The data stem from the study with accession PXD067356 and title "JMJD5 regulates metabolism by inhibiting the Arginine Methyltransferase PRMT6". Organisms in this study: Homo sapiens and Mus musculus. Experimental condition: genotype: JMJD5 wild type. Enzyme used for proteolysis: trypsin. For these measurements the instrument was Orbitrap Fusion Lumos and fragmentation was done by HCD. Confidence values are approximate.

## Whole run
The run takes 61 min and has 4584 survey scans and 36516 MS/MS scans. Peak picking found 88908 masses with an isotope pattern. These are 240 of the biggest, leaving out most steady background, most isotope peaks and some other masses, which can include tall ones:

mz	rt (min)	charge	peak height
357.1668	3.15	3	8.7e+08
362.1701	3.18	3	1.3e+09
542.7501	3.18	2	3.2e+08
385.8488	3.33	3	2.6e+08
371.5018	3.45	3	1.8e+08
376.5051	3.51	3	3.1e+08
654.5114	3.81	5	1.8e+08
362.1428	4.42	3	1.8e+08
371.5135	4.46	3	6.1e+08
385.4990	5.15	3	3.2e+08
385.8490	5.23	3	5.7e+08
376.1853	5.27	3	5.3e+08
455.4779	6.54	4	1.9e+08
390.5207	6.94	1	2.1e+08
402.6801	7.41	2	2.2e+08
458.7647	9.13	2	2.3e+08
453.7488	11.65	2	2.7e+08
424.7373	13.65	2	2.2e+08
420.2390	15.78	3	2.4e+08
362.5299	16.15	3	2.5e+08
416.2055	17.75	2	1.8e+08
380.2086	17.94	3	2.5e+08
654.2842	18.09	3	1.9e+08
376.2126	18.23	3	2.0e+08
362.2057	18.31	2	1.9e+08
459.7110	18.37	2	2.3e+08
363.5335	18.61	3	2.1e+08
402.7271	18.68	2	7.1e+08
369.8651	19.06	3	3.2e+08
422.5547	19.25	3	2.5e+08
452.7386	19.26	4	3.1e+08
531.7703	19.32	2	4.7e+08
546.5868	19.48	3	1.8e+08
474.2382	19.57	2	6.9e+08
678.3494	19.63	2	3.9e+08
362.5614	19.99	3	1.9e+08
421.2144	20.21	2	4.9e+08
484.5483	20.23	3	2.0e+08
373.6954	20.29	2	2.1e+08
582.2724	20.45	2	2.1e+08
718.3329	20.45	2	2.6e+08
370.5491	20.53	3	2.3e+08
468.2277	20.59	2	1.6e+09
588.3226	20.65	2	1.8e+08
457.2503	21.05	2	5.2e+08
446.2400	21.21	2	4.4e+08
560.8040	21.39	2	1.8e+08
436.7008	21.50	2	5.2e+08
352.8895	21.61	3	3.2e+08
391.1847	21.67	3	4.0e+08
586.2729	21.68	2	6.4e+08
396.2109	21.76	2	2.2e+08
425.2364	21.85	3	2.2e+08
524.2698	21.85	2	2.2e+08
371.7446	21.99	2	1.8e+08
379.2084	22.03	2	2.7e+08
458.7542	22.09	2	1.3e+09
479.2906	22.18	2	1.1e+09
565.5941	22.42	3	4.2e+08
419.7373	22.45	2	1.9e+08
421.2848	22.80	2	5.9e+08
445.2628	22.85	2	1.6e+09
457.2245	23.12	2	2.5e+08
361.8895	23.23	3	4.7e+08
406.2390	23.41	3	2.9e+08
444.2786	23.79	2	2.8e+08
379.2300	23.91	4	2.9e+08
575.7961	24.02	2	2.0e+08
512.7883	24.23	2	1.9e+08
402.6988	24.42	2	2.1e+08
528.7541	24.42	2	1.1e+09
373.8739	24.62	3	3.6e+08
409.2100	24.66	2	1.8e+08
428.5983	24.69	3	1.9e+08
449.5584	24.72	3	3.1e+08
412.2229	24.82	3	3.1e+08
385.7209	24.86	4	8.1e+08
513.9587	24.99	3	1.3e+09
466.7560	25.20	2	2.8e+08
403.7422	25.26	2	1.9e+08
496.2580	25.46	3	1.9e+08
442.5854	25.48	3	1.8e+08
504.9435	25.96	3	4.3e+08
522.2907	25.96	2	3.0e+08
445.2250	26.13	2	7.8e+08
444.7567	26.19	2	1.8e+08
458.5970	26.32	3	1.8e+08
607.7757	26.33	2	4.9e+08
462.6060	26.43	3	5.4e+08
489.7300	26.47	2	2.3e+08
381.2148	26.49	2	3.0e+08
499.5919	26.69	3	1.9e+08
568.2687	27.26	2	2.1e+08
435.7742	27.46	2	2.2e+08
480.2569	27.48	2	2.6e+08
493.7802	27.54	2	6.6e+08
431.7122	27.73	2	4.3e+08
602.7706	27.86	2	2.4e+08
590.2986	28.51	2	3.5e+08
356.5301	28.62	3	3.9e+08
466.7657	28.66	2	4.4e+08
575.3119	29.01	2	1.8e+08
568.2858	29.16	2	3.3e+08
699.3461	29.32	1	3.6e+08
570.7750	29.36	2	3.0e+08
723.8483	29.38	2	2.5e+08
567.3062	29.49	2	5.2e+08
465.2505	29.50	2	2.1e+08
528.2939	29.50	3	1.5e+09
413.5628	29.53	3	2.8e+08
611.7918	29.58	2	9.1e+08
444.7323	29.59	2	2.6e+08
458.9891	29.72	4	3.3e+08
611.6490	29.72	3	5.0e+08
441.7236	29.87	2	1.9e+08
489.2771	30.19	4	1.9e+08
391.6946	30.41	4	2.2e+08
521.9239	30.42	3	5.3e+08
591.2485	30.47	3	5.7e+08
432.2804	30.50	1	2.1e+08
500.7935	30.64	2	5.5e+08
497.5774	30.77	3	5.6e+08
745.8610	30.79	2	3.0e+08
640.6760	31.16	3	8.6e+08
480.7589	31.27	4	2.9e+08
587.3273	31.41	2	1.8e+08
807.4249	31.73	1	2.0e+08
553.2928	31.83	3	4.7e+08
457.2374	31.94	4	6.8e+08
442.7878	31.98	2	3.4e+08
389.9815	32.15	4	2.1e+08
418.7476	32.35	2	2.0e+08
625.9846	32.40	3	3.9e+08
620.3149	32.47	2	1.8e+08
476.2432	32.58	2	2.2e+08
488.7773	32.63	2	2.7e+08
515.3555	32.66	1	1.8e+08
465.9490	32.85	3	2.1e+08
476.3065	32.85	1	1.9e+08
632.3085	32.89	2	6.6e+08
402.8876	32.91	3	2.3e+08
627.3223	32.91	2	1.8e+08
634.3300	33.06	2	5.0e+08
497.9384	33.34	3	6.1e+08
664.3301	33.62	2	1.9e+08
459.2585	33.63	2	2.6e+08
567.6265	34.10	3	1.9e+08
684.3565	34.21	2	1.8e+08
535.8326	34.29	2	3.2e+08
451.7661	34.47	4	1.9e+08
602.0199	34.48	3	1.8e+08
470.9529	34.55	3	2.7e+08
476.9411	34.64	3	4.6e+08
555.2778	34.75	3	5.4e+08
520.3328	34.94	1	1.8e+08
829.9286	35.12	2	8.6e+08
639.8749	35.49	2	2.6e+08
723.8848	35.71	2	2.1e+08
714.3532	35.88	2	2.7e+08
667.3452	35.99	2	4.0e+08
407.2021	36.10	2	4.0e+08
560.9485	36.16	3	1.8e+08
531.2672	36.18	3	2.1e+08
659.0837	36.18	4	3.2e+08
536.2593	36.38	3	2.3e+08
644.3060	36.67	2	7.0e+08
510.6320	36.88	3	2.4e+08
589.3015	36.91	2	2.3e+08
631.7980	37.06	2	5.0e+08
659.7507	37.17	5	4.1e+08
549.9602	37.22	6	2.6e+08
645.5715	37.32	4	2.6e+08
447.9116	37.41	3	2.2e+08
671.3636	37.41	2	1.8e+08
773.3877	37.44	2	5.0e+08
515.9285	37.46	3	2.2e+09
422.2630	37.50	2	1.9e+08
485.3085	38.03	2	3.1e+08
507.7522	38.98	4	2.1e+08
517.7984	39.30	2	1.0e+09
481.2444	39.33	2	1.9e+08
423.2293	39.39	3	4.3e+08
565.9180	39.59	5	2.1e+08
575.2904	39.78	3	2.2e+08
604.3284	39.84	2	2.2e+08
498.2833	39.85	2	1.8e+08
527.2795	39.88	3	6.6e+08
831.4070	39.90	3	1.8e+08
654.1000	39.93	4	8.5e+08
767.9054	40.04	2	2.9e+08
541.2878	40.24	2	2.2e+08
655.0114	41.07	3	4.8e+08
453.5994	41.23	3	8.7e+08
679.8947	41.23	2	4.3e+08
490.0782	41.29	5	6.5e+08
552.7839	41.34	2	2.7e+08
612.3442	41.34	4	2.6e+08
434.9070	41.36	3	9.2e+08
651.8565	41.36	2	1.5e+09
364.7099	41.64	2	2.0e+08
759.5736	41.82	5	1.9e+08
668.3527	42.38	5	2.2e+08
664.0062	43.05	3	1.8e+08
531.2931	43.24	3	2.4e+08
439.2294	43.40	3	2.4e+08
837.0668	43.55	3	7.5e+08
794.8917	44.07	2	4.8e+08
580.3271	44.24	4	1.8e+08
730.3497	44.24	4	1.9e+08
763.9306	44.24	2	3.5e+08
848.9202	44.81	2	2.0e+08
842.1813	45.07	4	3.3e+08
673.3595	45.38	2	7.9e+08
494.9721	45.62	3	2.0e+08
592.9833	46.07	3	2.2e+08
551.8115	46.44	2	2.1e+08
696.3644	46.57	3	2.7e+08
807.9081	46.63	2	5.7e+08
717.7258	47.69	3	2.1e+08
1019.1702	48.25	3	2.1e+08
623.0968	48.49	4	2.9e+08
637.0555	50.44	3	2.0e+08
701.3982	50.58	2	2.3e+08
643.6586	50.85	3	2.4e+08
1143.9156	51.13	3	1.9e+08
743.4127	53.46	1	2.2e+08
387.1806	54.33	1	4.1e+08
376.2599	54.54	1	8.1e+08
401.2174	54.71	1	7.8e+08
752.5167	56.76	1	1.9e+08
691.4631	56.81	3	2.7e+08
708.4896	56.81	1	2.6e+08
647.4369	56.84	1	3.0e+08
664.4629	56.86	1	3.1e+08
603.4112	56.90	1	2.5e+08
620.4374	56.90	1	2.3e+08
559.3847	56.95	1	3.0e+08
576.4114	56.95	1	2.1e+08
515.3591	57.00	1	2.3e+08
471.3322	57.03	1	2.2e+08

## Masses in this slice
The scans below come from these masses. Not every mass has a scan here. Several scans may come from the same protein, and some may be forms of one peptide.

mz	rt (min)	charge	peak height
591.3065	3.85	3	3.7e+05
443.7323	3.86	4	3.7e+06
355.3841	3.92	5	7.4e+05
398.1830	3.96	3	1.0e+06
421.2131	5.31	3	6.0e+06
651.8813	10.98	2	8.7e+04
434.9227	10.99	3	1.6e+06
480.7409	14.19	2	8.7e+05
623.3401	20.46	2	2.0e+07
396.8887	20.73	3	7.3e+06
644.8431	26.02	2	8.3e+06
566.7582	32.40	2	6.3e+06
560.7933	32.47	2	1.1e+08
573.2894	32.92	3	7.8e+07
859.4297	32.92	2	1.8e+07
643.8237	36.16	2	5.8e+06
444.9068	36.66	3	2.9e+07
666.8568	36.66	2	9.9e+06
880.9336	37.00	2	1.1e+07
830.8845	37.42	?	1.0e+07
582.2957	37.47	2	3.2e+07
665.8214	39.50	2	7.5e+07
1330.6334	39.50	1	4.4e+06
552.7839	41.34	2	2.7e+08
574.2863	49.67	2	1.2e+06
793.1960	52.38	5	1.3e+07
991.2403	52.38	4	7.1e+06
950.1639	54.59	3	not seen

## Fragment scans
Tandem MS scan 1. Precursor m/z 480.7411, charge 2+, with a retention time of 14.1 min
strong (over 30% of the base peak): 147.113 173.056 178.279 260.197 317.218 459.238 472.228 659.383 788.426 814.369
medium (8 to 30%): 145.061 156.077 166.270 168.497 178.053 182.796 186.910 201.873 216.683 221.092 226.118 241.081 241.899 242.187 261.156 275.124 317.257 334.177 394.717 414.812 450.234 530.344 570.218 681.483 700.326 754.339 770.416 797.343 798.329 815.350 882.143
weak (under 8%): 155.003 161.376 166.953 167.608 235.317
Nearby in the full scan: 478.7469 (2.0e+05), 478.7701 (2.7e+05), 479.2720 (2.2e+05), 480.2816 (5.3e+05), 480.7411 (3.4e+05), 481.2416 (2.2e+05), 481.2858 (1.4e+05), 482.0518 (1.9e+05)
Leading candidate: (carb)-EEERLNK
Posterior probability: 80%
Other possibilities: another sequence or form (20%)
From: Very-long-chain (3R)-3-hydroxyacyl-CoA dehydratase 3 (HACD3, Q9P035), if the peptide is right
Fragment assignments:
145.061 → a1+
147.113 → y1+
173.056 → b1+
261.156 → y2+
394.717 → y6++
472.228 → p-NH3++
530.344 → y4+
570.218 → b4-NH3+
659.383 → y5+
700.326 → b5+
770.416 → y6-H2O+
788.426 → y6+
797.343 → b6-NH3+
814.369 → b6+

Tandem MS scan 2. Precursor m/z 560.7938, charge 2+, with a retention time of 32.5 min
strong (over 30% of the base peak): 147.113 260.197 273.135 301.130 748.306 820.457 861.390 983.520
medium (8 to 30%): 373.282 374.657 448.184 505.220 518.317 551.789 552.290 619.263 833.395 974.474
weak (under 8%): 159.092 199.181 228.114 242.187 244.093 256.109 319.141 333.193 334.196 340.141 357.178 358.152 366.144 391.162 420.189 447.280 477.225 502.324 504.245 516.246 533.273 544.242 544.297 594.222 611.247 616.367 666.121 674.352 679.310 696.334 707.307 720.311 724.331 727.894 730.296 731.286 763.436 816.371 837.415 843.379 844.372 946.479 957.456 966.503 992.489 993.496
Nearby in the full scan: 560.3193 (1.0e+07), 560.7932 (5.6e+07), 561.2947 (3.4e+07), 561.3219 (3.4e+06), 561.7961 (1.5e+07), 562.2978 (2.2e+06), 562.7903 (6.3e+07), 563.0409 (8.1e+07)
Leading candidate: HYGFNEILK
Posterior probability: 99%
From: TBC1 domain family member 15 (TBC1D15, Q8TC07)
Fragment assignments:
147.113 → y1+
242.187 → y2-H2O+
244.093 → NE internal
260.197 → y2+
273.135 → a2+
301.130 → b2+
319.141 → GFN internal
340.141 → b3-H2O+
357.178 → NEI internal
358.152 → b3+
366.144 → b6-NH3++
373.282 → y3+
374.657 → b6++
391.162 → FNE internal
448.184 → GFNE internal
477.225 → a4+
502.324 → y4+
504.245 → FNEI internal
505.220 → b4+
551.789 → p-H2O++
552.290 → p-H2O++ 13C
616.367 → y5+
619.263 → b5+
720.311 → a6+
730.296 → b6-H2O+
731.286 → b6-NH3+
748.306 → b6+
763.436 → y6+
820.457 → y7+
833.395 → a7+
843.379 → b7-H2O+
861.390 → b7+
946.479 → a8+
957.456 → b8-NH3+
966.503 → y8-NH3+
974.474 → b8+
983.520 → y8+

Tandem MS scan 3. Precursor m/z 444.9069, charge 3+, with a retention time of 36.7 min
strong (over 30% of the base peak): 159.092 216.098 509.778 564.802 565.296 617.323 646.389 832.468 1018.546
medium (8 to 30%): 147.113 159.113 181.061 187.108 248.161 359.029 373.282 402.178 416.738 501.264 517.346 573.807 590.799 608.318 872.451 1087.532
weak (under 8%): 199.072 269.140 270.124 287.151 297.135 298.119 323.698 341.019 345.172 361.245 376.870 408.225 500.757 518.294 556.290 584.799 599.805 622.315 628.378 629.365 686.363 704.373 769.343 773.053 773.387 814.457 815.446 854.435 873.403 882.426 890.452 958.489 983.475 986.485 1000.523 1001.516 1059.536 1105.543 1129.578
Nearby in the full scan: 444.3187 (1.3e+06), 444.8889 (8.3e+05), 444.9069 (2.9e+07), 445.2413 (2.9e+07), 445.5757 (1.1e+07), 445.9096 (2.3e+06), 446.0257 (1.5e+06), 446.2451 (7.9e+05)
Leading candidate: VSQWWERLTK
Posterior probability: 99%
From: Very-long-chain (3R)-3-hydroxyacyl-CoA dehydratase 3 (HACD3, Q9P035)
Fragment assignments:
147.113 → y1+
159.092 → imm. W
159.113 → a2+
187.108 → b2+
216.098 → SQ internal
248.161 → y2+
323.698 → y5++
361.245 → y3+
402.178 → SQW internal
408.225 → y6-NH3++
416.738 → y6++
501.264 → y7-NH3++
509.778 → y7++
517.346 → y4+
564.802 → y8-H2O++
565.296 → y8-NH3++
573.807 → y8++
584.799 → b9-H2O++
608.318 → y9-H2O++
617.323 → y9++
628.378 → y5-H2O+
629.365 → y5-NH3+
646.389 → y5+
814.457 → y6-H2O+
815.446 → y6-NH3+
832.468 → y6+
1001.516 → y7-NH3+
1018.546 → y7+
1129.578 → y8-NH3+

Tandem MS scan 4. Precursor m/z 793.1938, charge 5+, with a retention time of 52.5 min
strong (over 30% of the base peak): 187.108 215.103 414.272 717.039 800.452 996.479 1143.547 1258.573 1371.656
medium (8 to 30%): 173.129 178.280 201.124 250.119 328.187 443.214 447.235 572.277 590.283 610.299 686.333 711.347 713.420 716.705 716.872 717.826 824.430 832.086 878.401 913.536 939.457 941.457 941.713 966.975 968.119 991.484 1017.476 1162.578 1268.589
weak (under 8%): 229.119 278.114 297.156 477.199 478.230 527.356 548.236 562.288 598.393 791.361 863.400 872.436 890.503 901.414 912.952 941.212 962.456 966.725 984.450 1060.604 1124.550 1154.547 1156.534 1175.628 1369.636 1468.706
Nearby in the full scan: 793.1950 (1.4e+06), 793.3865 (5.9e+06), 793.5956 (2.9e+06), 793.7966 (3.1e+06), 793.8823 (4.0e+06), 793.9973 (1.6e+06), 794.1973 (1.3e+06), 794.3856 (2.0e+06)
Leading candidate: VTNYIFDSLRGSDPSTHQRPPSEMADFLSDAIPGLK
Posterior probability: 90%
From: TBC1 domain family member 15 (TBC1D15, Q8TC07)
Fragment assignments:
173.129 → a2+
201.124 → b2+
297.156 → b3-H2O+
414.272 → y4+
478.230 → b4+
527.356 → y5+
598.393 → y6+
713.420 → y7+
800.452 → y8+
832.086 → y23+++
913.536 → y9+
968.119 → b26+++
1060.604 → y10+
1124.550 → y31+++
1175.628 → y11+
1468.706 → b13+

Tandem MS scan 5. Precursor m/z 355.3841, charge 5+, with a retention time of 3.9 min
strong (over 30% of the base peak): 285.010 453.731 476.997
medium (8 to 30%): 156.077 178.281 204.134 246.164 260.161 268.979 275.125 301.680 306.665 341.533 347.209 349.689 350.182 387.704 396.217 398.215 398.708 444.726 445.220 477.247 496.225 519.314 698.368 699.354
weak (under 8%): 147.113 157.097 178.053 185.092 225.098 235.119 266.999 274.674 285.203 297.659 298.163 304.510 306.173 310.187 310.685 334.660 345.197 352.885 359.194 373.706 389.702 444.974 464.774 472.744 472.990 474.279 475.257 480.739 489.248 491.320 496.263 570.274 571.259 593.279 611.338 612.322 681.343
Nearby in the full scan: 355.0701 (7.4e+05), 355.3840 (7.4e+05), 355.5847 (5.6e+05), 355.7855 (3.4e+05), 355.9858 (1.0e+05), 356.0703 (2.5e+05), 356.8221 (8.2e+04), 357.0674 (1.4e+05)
Leading candidate: RKPHTNGDAPSHRN(deam)GK
Posterior probability: 85%
Other possibilities: another sequence or form (15%)
From: TBC1 domain family member 15 (TBC1D15, Q8TC07)
Fragment assignments:
147.113 → y1+
204.134 → y2+
260.161 → b4++
285.203 → b2+
301.680 → b5-H2O++
306.665 → y5++
310.685 → b5++
350.182 → y6++
359.194 → b6-NH3++
387.704 → b7-NH3++
389.702 → y7-H2O++
396.217 → b7++
398.708 → y7++
444.726 → b8-H2O++
445.220 → b8-NH3++
453.731 → b8++
480.739 → b9-NH3++
489.248 → b9++
491.320 → a4+
496.225 → SHRN(deam) internal
519.314 → b4+
593.279 → PSHRN(deam) internal
612.322 → y5+
681.343 → y6-H2O+
699.354 → y6+

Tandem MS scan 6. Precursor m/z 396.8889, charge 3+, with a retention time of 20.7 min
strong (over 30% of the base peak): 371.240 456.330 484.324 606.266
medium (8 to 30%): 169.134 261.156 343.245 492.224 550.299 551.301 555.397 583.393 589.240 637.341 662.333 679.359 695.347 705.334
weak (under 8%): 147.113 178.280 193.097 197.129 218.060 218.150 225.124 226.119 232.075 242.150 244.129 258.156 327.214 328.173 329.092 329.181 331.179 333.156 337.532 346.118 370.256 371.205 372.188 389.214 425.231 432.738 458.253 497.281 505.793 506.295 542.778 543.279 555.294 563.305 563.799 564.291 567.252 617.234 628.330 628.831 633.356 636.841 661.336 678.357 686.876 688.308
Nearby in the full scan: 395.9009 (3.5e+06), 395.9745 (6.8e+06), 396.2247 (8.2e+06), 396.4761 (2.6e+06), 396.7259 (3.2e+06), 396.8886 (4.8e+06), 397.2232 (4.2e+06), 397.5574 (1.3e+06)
Leading candidate: RTLLVNCQNK
Posterior probability: 99%
From: TBC1 domain family member 15 (TBC1D15, Q8TC07)
Fragment assignments:
147.113 → y1+
218.060 → NC internal
232.075 → CQ internal
244.129 → y2-NH3+
258.156 → b2+
261.156 → y2+
343.245 → a3+
346.118 → NCQ internal
371.205 → y3-H2O+
371.240 → b3+
372.188 → y3-NH3+
389.214 → y3+
456.330 → a4+
484.324 → b4+
492.224 → y4+
555.397 → a5+
583.393 → b5+
589.240 → y5-NH3+
606.266 → y5+
688.308 → y6-NH3+
705.334 → y6+

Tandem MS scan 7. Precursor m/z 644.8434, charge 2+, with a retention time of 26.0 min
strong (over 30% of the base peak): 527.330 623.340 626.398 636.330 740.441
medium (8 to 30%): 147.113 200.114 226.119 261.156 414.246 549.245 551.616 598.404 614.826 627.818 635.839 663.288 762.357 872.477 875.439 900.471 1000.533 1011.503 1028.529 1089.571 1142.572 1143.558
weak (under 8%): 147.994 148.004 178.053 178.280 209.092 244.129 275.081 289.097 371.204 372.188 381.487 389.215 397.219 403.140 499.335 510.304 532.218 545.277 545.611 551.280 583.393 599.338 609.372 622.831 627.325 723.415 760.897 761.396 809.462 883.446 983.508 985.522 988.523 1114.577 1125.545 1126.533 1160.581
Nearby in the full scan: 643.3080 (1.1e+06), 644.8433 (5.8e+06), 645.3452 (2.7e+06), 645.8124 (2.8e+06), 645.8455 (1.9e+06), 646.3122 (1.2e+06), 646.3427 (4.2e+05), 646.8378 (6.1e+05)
Against scan 6, this peptide measures about 100.03 Da heavier. The peaks in common include that scan's y1+, y2+ and y3+.
Leading candidate: (carb)-RTLLVNC(cam)QNK
Posterior probability: 90%
From: TBC1 domain family member 15 (TBC1D15, Q8TC07)
Fragment assignments:
147.113 → y1+
200.114 → b1+
244.129 → y2-NH3+
261.156 → y2+
275.081 → NC(cam) internal
289.097 → C(cam)Q internal
371.204 → y3-H2O+
372.188 → y3-NH3+
389.215 → y3+
397.219 → b3-NH3+
403.140 → NC(cam)Q internal
414.246 → b3+
499.335 → a4+
510.304 → b4-NH3+
527.330 → b4+
532.218 → y4-NH3+
549.245 → y4+
598.404 → a5+
609.372 → b5-NH3+
626.398 → b5+
635.839 → p-H2O++
636.330 → p-NH3++
663.288 → y5+
723.415 → b6-NH3+
740.441 → b6+
762.357 → y6+
872.477 → a7+
875.439 → y7+
883.446 → b7-NH3+
900.471 → b7+
988.523 → y8+
1000.533 → a8+
1011.503 → b8-NH3+
1028.529 → b8+
1089.571 → y9+
1114.577 → a9+
1125.545 → b9-NH3+
1142.572 → b9+

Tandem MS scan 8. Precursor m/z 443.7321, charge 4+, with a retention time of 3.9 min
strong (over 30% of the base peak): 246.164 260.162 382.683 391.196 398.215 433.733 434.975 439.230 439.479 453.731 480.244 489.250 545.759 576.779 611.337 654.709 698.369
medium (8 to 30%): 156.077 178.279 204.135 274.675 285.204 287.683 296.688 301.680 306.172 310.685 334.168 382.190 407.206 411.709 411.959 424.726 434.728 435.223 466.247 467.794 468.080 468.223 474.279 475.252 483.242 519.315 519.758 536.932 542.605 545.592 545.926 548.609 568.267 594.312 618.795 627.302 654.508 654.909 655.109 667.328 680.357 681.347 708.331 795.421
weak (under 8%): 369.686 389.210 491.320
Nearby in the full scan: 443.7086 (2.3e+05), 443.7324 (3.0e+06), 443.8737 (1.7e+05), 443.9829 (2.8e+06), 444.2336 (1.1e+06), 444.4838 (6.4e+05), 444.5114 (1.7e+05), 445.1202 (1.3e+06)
Relative to scan 5, the neutral mass is about 0.98 Da lighter. The peaks in common include scan 5's b2+, b4+, b4++, b5++, b8++, b9++ and y2+. Moved by the same mass, divided by the ion's charge: scan 5's y5+ to 611.337, y5++ to 306.172, y6+ to 698.369, y7++ to 398.215.
Leading candidate: RKPHTNGDAPSHRNGK
Posterior probability: 99%
From: TBC1 domain family member 15 (TBC1D15, Q8TC07)
Fragment assignments:
204.135 → y2+
260.162 → b4++
285.204 → b2+
301.680 → b5-H2O++
306.172 → y5++
310.685 → b5++
389.210 → y7-H2O++
398.215 → y7++
424.726 → y8-H2O++
433.733 → y8++
439.230 → p-H2O++++
439.479 → p-NH3++++
453.731 → b8++
474.279 → y4+
480.244 → b9-H2O++
489.250 → b9++
491.320 → a4+
519.315 → b4+
519.758 → y10++
542.605 → b15+++
568.267 → y11-NH3++
576.779 → y11++
594.312 → y5-NH3+
611.337 → y5+
618.795 → y12-NH3++
627.302 → y12++
680.357 → y6-H2O+
681.347 → y6-NH3+
698.369 → y6+
795.421 → y7+

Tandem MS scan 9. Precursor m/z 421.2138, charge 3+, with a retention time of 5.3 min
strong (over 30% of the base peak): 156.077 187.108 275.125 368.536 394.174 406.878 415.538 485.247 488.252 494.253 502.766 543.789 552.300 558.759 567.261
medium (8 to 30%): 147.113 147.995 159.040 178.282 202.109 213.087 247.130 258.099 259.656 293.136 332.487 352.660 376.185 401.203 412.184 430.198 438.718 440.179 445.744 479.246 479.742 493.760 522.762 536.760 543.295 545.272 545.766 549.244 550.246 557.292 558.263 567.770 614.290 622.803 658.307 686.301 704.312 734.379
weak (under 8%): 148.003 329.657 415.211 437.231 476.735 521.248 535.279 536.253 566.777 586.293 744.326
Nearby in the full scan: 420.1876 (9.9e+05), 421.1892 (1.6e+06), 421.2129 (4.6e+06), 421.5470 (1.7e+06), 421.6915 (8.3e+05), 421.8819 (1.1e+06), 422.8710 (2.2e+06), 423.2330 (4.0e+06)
Leading candidate: (carb)-DVNRTDRTNK
Posterior probability: 85%
Other possibilities: another sequence or form (15%)
From: TBC1 domain family member 15 (TBC1D15, Q8TC07)
Fragment assignments:
147.113 → y1+
159.040 → b1+
259.656 → y4++
368.536 → y9+++
415.211 → p-H2O+++
415.538 → p-NH3+++
437.231 → y7-NH3++
445.744 → y7++
493.760 → y8-H2O++
494.253 → y8-NH3++
502.766 → y8++
543.295 → y9-H2O++
543.789 → y9-NH3++
552.300 → y9++
558.263 → b9++
734.379 → y6+
744.326 → b6+

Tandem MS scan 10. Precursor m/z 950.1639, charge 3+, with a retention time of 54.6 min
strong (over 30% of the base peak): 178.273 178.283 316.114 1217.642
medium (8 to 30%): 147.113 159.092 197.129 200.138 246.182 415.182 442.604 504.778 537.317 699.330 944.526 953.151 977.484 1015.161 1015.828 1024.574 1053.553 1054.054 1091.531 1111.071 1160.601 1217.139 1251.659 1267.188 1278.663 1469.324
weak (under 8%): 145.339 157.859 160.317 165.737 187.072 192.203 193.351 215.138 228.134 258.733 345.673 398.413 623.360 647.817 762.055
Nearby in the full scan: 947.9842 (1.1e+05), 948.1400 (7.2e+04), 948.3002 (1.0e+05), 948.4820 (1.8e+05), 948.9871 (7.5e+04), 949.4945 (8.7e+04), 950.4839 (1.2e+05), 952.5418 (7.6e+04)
Leading candidate: DAEVIVDWRPLDDALDSSSILYARK selected as M+1
Posterior probability: 90%
From: TBC1 domain family member 15 (TBC1D15, Q8TC07)
Fragment assignments:
147.113 → y1+
159.092 → imm. W
187.072 → b2+
316.114 → b3+
415.182 → b4+
537.317 → y4+
1024.574 → y9+
1053.553 → y18++
1054.054 → y18++ 13C
1111.071 → y19++
1160.601 → y20++
1217.139 → y21++
1217.642 → y21++ 13C

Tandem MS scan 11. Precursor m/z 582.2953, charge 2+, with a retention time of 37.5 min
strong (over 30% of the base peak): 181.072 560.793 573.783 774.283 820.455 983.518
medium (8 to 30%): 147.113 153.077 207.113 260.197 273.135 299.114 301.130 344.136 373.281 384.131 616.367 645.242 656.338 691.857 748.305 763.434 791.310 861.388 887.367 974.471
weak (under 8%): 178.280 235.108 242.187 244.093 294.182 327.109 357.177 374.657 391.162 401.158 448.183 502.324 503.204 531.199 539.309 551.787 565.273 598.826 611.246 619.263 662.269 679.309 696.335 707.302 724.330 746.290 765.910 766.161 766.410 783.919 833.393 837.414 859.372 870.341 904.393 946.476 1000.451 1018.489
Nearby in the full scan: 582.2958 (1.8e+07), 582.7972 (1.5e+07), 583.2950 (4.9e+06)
Against scan 2, this peptide measures about 43.00 Da heavier. Shared peaks include that scan's y1+, y2+, y3+, y4+, y5+, y6+, y7+ and y8+. Shifted by that mass: that scan's b2+ to 344.136, b3+ to 401.158, b5+ to 662.269, b6+ to 791.310, b7+ to 904.393.
Leading candidate: (carb)-HYGFNEILK
Posterior probability: 90%
From: TBC1 domain family member 15 (TBC1D15, Q8TC07)
Fragment assignments:
147.113 → y1+
153.077 → a1+
181.072 → b1+
242.187 → y2-H2O+
244.093 → NE internal
260.197 → y2+
344.136 → b2+
357.177 → NEI internal
373.281 → y3+
391.162 → FNE internal
401.158 → b3+
448.183 → GFNE internal
502.324 → y4+
573.783 → p-NH3++
616.367 → y5+
645.242 → b5-NH3+
662.269 → b5+
763.434 → y6+
774.283 → b6-NH3+
791.310 → b6+
820.455 → y7+
887.367 → b7-NH3+
904.393 → b7+
983.518 → y8+
1000.451 → b8-NH3+

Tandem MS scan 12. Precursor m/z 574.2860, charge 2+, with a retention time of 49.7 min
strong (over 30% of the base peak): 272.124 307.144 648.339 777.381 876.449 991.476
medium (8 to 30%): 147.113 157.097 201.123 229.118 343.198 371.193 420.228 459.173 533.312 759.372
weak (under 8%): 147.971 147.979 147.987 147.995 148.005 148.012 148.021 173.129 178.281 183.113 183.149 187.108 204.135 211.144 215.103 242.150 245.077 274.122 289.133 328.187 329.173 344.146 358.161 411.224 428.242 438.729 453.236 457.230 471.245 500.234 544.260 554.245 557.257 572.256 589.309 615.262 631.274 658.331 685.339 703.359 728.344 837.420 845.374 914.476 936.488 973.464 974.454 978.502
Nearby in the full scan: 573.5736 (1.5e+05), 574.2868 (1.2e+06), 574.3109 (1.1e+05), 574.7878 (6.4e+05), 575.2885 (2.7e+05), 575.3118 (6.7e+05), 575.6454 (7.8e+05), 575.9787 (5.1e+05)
Leading candidate: (carb)-IDVEDILC(cam)K
Posterior probability: 85%
Other possibilities: another sequence or form (15%)
From: TBC1 domain family member 15 (TBC1D15, Q8TC07)
Fragment assignments:
147.113 → y1+
157.097 → b1+
187.108 → DV-CO internal
201.123 → VE-CO internal
215.103 → DV internal
229.118 → VE internal
245.077 → ED internal
272.124 → b2+
274.122 → LC(cam) internal
289.133 → y2-H2O+
307.144 → y2+
343.198 → a3+
344.146 → DVE internal
358.161 → EDI internal
371.193 → b3+
420.228 → y3+
438.729 → y7++
457.230 → VEDI internal
459.173 → DVED internal
471.245 → EDIL internal
500.234 → b4+
533.312 → y4+
615.262 → b5+
648.339 → y5+
728.344 → b6+
759.372 → y6-H2O+
777.381 → y6+
876.449 → y7+
973.464 → y8-H2O+
974.454 → y8-NH3+
991.476 → y8+

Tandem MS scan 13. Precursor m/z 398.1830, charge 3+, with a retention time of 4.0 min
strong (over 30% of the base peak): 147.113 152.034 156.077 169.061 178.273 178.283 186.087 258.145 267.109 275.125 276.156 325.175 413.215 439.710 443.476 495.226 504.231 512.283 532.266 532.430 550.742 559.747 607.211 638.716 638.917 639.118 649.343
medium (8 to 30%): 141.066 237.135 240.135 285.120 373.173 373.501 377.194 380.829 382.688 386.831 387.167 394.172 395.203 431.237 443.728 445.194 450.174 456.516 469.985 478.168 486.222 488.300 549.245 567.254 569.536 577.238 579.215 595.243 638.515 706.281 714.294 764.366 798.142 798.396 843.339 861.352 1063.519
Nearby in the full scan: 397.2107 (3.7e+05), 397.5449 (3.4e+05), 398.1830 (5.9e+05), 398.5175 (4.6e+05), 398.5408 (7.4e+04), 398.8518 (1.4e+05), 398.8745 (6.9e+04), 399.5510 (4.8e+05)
Leading candidate: GQENDHVHEK
Posterior probability: 99%
From: Peptidyl-prolyl cis-trans isomerase G (PPIG, Q13427)
Fragment assignments:
147.113 → y1+
169.061 → b2-NH3+
186.087 → b2+
258.145 → y2-H2O+
276.156 → y2+
325.175 → y5++
382.688 → y6++
395.203 → y3-H2O+
413.215 → y3+
439.710 → y7++
495.226 → y8-H2O++
504.231 → y8++
512.283 → y4+
559.747 → y9-NH3++
649.343 → y5+
764.366 → y6+

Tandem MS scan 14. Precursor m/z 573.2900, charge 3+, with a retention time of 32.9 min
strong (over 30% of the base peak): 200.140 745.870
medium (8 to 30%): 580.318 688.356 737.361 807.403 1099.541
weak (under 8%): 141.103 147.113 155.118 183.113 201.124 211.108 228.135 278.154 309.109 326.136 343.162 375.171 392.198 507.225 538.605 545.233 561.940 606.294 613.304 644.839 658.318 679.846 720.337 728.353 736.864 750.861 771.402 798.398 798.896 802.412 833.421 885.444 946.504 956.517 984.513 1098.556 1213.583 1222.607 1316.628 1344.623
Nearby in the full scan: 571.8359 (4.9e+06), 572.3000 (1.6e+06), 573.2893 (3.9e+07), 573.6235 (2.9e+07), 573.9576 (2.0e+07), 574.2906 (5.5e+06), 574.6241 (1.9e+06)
Leading candidate: NIDSEGRILNVDNMK
Posterior probability: 99%
From: TBC1 domain family member 15 (TBC1D15, Q8TC07)
Fragment assignments:
147.113 → y1+
200.140 → a2+
211.108 → b2-NH3+
228.135 → b2+
278.154 → y2+
326.136 → b3-NH3+
343.162 → b3+
375.171 → y3-NH3+
392.198 → y3+
507.225 → y4+
580.318 → y10++
606.294 → y5+
644.839 → y11++
679.846 → y12-NH3++
688.356 → y12++
720.337 → y6+
736.864 → y13-H2O++
737.361 → y13-NH3++
745.870 → y13++
802.412 → y14++
833.421 → y7+
885.444 → b8+
946.504 → y8+

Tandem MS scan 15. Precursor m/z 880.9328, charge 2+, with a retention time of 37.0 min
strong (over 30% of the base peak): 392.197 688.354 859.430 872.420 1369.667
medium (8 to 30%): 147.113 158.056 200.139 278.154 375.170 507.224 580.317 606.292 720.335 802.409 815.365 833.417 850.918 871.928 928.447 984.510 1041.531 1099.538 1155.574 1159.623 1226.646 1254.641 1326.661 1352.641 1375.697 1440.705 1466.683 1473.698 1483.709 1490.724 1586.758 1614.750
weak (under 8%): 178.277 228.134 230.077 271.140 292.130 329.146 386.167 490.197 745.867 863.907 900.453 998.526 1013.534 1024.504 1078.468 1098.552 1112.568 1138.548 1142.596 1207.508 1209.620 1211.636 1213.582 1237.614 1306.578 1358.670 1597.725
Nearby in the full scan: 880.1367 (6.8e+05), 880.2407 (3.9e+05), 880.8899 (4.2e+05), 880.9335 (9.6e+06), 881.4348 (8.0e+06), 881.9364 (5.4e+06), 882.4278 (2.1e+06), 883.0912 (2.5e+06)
Against scan 14, this peptide measures about 43.00 Da heavier. Shared peaks include scan 14's y4+, y5+, y6+, y7+, y10++, y12++, y13++ and y14++. Shifted by that mass: scan 14's b2+ to 271.140, b3+ to 386.167, b8+ to 928.447.
Leading candidate: (carb)-NIDSEGRILNVDNMK
Posterior probability: 80%
Other possibilities: another sequence or form (20%)
From: TBC1 domain family member 15 (TBC1D15, Q8TC07), if the peptide is right
Fragment assignments:
147.113 → y1+
158.056 → b1+
200.139 → LN-CO internal
228.134 → LN internal
230.077 → DN internal
271.140 → b2+
278.154 → y2+
329.146 → NVD internal
375.170 → y3-NH3+
386.167 → b3+
392.197 → y3+
490.197 → y4-NH3+
507.224 → y4+
580.317 → y10++
606.292 → y5+
688.354 → y12++
720.335 → y6+
745.867 → y13++
802.409 → y14++
815.365 → b7+
833.417 → y7+
871.928 → p-H2O++
872.420 → p-NH3++
900.453 → a8+
928.447 → b8+
1013.534 → a9+
1024.504 → b9-NH3+
1041.531 → b9+
1138.548 → b10-NH3+
1142.596 → y10-NH3+
1155.574 → b10+
1159.623 → y10+
1226.646 → a11+
1237.614 → b11-NH3+
1254.641 → b11+
1352.641 → b12-NH3+
1358.670 → y12-NH3+
1369.667 → b12+
1375.697 → y12+
1466.683 → b13-NH3+
1473.698 → y13-NH3+
1483.709 → b13+
1490.724 → y13+
1586.758 → a14+
1597.725 → b14-NH3+
1614.750 → b14+

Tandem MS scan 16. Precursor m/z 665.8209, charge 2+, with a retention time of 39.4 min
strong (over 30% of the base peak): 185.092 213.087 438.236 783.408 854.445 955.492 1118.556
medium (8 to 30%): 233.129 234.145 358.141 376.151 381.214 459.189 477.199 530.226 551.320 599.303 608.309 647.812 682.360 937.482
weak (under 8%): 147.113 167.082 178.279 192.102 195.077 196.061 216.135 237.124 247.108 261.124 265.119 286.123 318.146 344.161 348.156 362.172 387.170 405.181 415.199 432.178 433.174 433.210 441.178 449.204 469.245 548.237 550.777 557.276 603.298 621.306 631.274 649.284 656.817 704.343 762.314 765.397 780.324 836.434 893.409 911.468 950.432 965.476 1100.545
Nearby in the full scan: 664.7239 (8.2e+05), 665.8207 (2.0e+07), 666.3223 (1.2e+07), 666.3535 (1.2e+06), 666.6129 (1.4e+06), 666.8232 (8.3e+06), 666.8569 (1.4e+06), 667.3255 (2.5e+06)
Leading candidate: DPYTATMIGFSK
Posterior probability: 99%
From: TBC1 domain family member 15 (TBC1D15, Q8TC07)
Fragment assignments:
147.113 → y1+
185.092 → a2+
195.077 → b2-H2O+
213.087 → b2+
216.135 → y2-H2O+
233.129 → PY-CO internal
234.145 → y2+
237.124 → YT-CO internal
247.108 → YT-H2O internal
261.124 → PY internal
265.119 → YT internal
344.161 → PYT-H2O internal
348.156 → a3+
358.141 → b3-H2O+
362.172 → PYT internal
376.151 → b3+
381.214 → y3+
405.181 → TATM internal
433.210 → PYTA internal
438.236 → y4+
449.204 → a4+
459.189 → b4-H2O+
469.245 → y9-H2O++
477.199 → b4+
530.226 → b5-H2O+
548.237 → b5+
550.777 → y10-H2O++
551.320 → y5+
599.303 → y11-H2O++
608.309 → y11++
631.274 → b6-H2O+
649.284 → b6+
656.817 → p-H2O++
682.360 → y6+
762.314 → b7-H2O+
765.397 → y7-H2O+
780.324 → b7+
783.408 → y7+
836.434 → y8-H2O+
854.445 → y8+
893.409 → b8+
937.482 → y9-H2O+
950.432 → b9+
955.492 → y9+
1100.545 → y10-H2O+
1118.556 → y10+

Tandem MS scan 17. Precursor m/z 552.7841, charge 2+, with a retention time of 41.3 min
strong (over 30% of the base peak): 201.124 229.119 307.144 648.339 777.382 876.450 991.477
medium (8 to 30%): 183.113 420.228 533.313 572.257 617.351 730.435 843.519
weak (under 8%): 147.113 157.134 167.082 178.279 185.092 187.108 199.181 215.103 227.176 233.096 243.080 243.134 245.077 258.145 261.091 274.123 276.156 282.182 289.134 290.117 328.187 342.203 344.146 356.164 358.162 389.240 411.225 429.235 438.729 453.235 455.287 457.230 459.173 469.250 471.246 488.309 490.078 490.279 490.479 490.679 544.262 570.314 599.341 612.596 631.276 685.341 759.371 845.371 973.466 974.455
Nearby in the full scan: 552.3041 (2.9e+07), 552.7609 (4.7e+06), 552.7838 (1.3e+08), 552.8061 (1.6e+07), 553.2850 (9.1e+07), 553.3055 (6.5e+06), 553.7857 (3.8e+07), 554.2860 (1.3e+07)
Relative to scan 12, this peptide measures about 43.00 Da lighter. The peaks in common include scan 12's y2+, y3+, y4+, y5+, y6+, y7+, y7++ and y8+. Shifted by that mass: scan 12's b2+ to 229.119, b3+ to 328.187, b4+ to 457.230, b5+ to 572.257, b6+ to 685.341.
Leading candidate: IDVEDILC(cam)K
Posterior probability: 99%
From: TBC1 domain family member 15 (TBC1D15, Q8TC07)
Fragment assignments:
147.113 → y1+
187.108 → DV-CO internal
199.181 → IL-CO internal
201.124 → a2+
215.103 → DV internal
227.176 → IL internal
229.119 → b2+
245.077 → ED internal
274.123 → LC(cam) internal
289.134 → y2-H2O+
290.117 → y2-NH3+
307.144 → y2+
328.187 → b3+
342.203 → DIL internal
344.146 → DVE internal
358.162 → EDI internal
420.228 → y3+
429.235 → a4+
438.729 → y7++
457.230 → b4+
459.173 → DVED internal
471.246 → EDIL internal
533.313 → y4+
544.262 → a5+
572.257 → b5+
648.339 → y5+
685.341 → b6+
759.371 → y6-H2O+
777.382 → y6+
876.450 → y7+
973.466 → y8-H2O+
974.455 → y8-NH3+
991.477 → y8+
Probably co-isolated: EMLIEVIEK/2 at m/z 552.30, with b2+ 261.091, y2+ 276.156, y3+ 389.240, y4+ 488.309, y5+ 617.351, y6+ 730.435, y7+ 843.519

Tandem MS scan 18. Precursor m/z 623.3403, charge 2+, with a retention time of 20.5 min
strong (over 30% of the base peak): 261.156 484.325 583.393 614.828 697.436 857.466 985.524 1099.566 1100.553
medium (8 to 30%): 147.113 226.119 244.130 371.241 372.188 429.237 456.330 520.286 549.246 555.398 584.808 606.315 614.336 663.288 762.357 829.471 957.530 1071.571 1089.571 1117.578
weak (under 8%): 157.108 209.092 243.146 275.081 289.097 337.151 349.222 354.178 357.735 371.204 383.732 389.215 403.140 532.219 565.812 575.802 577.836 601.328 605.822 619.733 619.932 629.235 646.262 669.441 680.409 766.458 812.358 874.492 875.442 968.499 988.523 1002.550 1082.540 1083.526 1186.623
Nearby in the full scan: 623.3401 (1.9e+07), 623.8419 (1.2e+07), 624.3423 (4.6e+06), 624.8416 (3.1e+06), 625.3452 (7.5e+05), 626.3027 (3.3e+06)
Relative to scan 6, the neutral mass is about 57.02 Da heavier. Shared peaks include that scan's b3+, b4+, b5+, y1+, y2+ and y3+. Moved by the same mass: scan 6's y4+ to 549.246, y5+ to 663.288, y6+ to 762.357.
Leading candidate: RTLLVNC(cam)QNK
Posterior probability: 99%
From: TBC1 domain family member 15 (TBC1D15, Q8TC07)
Fragment assignments:
147.113 → y1+
243.146 → y2-H2O+
244.130 → y2-NH3+
261.156 → y2+
275.081 → NC(cam) internal
289.097 → C(cam)Q internal
349.222 → b6++
371.204 → y3-H2O+
371.241 → b3+
372.188 → y3-NH3+
389.215 → y3+
403.140 → NC(cam)Q internal
429.237 → b7++
456.330 → a4+
484.325 → b4+
532.219 → y4-NH3+
549.246 → y4+
555.398 → a5+
583.393 → b5+
614.336 → p-H2O++
614.828 → p-NH3++
646.262 → y5-NH3+
663.288 → y5+
669.441 → a6+
680.409 → b6-NH3+
697.436 → b6+
762.357 → y6+
829.471 → a7+
857.466 → b7+
875.442 → y7+
957.530 → a8+
968.499 → b8-NH3+
985.524 → b8+
988.523 → y8+
1071.571 → y9-H2O+
1082.540 → b9-NH3+
1089.571 → y9+
1099.566 → b9+

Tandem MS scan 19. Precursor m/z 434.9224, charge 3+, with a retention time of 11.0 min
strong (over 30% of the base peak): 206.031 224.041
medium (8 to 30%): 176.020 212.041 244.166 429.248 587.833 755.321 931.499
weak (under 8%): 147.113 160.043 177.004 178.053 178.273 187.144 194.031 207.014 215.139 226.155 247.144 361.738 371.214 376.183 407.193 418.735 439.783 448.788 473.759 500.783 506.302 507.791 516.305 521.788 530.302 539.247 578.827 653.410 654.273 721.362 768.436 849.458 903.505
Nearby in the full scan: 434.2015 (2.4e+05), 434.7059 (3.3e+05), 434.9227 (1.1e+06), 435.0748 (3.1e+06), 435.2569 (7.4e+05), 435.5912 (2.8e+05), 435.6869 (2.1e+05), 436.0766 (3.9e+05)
Leading candidate: KYDGRTKPIPK
Posterior probability: 99%
From: Signal recognition particle 14 kDa protein (SRP14, P37108)
Fragment assignments:
147.113 → y1+
226.155 → y2-H2O+
244.166 → y2+
407.193 → b3+
429.248 → p-NH3+++
439.783 → y8-H2O++
448.788 → y8++
473.759 → b8++
506.302 → y9++
521.788 → b9-NH3++
530.302 → b9++
578.827 → b10++
587.833 → y10++
721.362 → b6+
849.458 → b7+
Probably co-isolated: ITDYGGDK/2 at m/z 434.71, with b2+ 215.139, y4+ 376.183, y5+ 539.247, y6+ 654.273, y7+ 755.321

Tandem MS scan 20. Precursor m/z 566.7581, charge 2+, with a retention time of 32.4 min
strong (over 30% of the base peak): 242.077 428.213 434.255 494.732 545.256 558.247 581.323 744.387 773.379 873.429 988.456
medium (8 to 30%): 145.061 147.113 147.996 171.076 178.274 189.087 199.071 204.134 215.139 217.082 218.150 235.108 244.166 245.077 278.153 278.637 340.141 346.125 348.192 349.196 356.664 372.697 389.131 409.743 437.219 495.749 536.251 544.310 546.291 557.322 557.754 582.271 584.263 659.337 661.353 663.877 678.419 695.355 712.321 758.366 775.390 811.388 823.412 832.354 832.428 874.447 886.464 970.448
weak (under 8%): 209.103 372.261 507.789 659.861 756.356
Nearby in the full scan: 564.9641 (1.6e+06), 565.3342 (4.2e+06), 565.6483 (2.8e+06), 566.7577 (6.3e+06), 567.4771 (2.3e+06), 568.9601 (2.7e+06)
Leading candidate: (carb)-TDEYFRMK
Posterior probability: 90%
From: TBC1 domain family member 15 (TBC1D15, Q8TC07) (or a close relative)
Fragment assignments:
145.061 → b1+
147.113 → y1+
217.082 → DE-CO internal
242.077 → b2-H2O+
245.077 → DE internal
278.153 → y2+
372.697 → y5++
389.131 → b3+
428.213 → y6-H2O++
434.255 → y3+
437.219 → y6++
494.732 → y7++
557.754 → p-H2O++
558.247 → p-NH3++
581.323 → y4+
744.387 → y5+
873.429 → y6+
970.448 → y7-H2O+
988.456 → y7+

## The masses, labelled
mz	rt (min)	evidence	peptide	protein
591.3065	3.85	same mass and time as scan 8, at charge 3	RKPHTNGDAPSHRNGK	TBC1D15
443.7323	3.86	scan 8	RKPHTNGDAPSHRNGK	TBC1D15
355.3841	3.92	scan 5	RKPHTNGDAPSHRN(deam)GK	TBC1D15
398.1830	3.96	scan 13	GQENDHVHEK	PPIG
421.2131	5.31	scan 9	(carb)-DVNRTDRTNK	TBC1D15
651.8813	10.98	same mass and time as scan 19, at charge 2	KYDGRTKPIPK	SRP14
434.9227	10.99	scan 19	KYDGRTKPIPK	SRP14
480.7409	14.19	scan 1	(carb)-EEERLNK (uncertain)	HACD3, if the peptide is right
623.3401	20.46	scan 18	RTLLVNC(cam)QNK	TBC1D15
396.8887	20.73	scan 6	RTLLVNCQNK	TBC1D15
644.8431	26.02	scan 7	(carb)-RTLLVNC(cam)QNK	TBC1D15
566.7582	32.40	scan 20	(carb)-TDEYFRMK	TBC1D15 (or a close relative)
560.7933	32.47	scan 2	HYGFNEILK	TBC1D15
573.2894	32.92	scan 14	NIDSEGRILNVDNMK	TBC1D15
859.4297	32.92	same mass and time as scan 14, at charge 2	NIDSEGRILNVDNMK	TBC1D15
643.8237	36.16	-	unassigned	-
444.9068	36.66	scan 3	VSQWWERLTK	HACD3
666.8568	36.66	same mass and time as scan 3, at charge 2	VSQWWERLTK	HACD3
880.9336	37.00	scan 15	(carb)-NIDSEGRILNVDNMK (uncertain)	TBC1D15, if the peptide is right
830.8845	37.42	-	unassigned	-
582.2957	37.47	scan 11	(carb)-HYGFNEILK	TBC1D15
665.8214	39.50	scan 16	DPYTATMIGFSK	TBC1D15
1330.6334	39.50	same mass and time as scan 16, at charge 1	DPYTATMIGFSK	TBC1D15
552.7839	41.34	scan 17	IDVEDILC(cam)K	TBC1D15
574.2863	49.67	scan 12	(carb)-IDVEDILC(cam)K	TBC1D15
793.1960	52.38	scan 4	VTNYIFDSLRGSDPSTHQRPPSEMADFLSDAIPGLK	TBC1D15
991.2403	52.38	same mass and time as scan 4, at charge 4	VTNYIFDSLRGSDPSTHQRPPSEMADFLSDAIPGLK	TBC1D15
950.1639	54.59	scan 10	DAEVIVDWRPLDDALDSSSILYARK selected as M+1	TBC1D15

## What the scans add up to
- Scans 2, 4, 5, 6, 7, 8, 9, 10, 11, 12, 14, 16, 17, 18 and 20: 10 peptides of TBC1 domain family member 15 (TBC1D15, Q8TC07). These scans cover residues 44-68, 108-123, 191-200, 241-288, 325-339, 380-387, 414-423, 581-589 and 598-606 of its 691 residues. 1 of the peptides could also come from a close relative. Scan 15 may belong here too.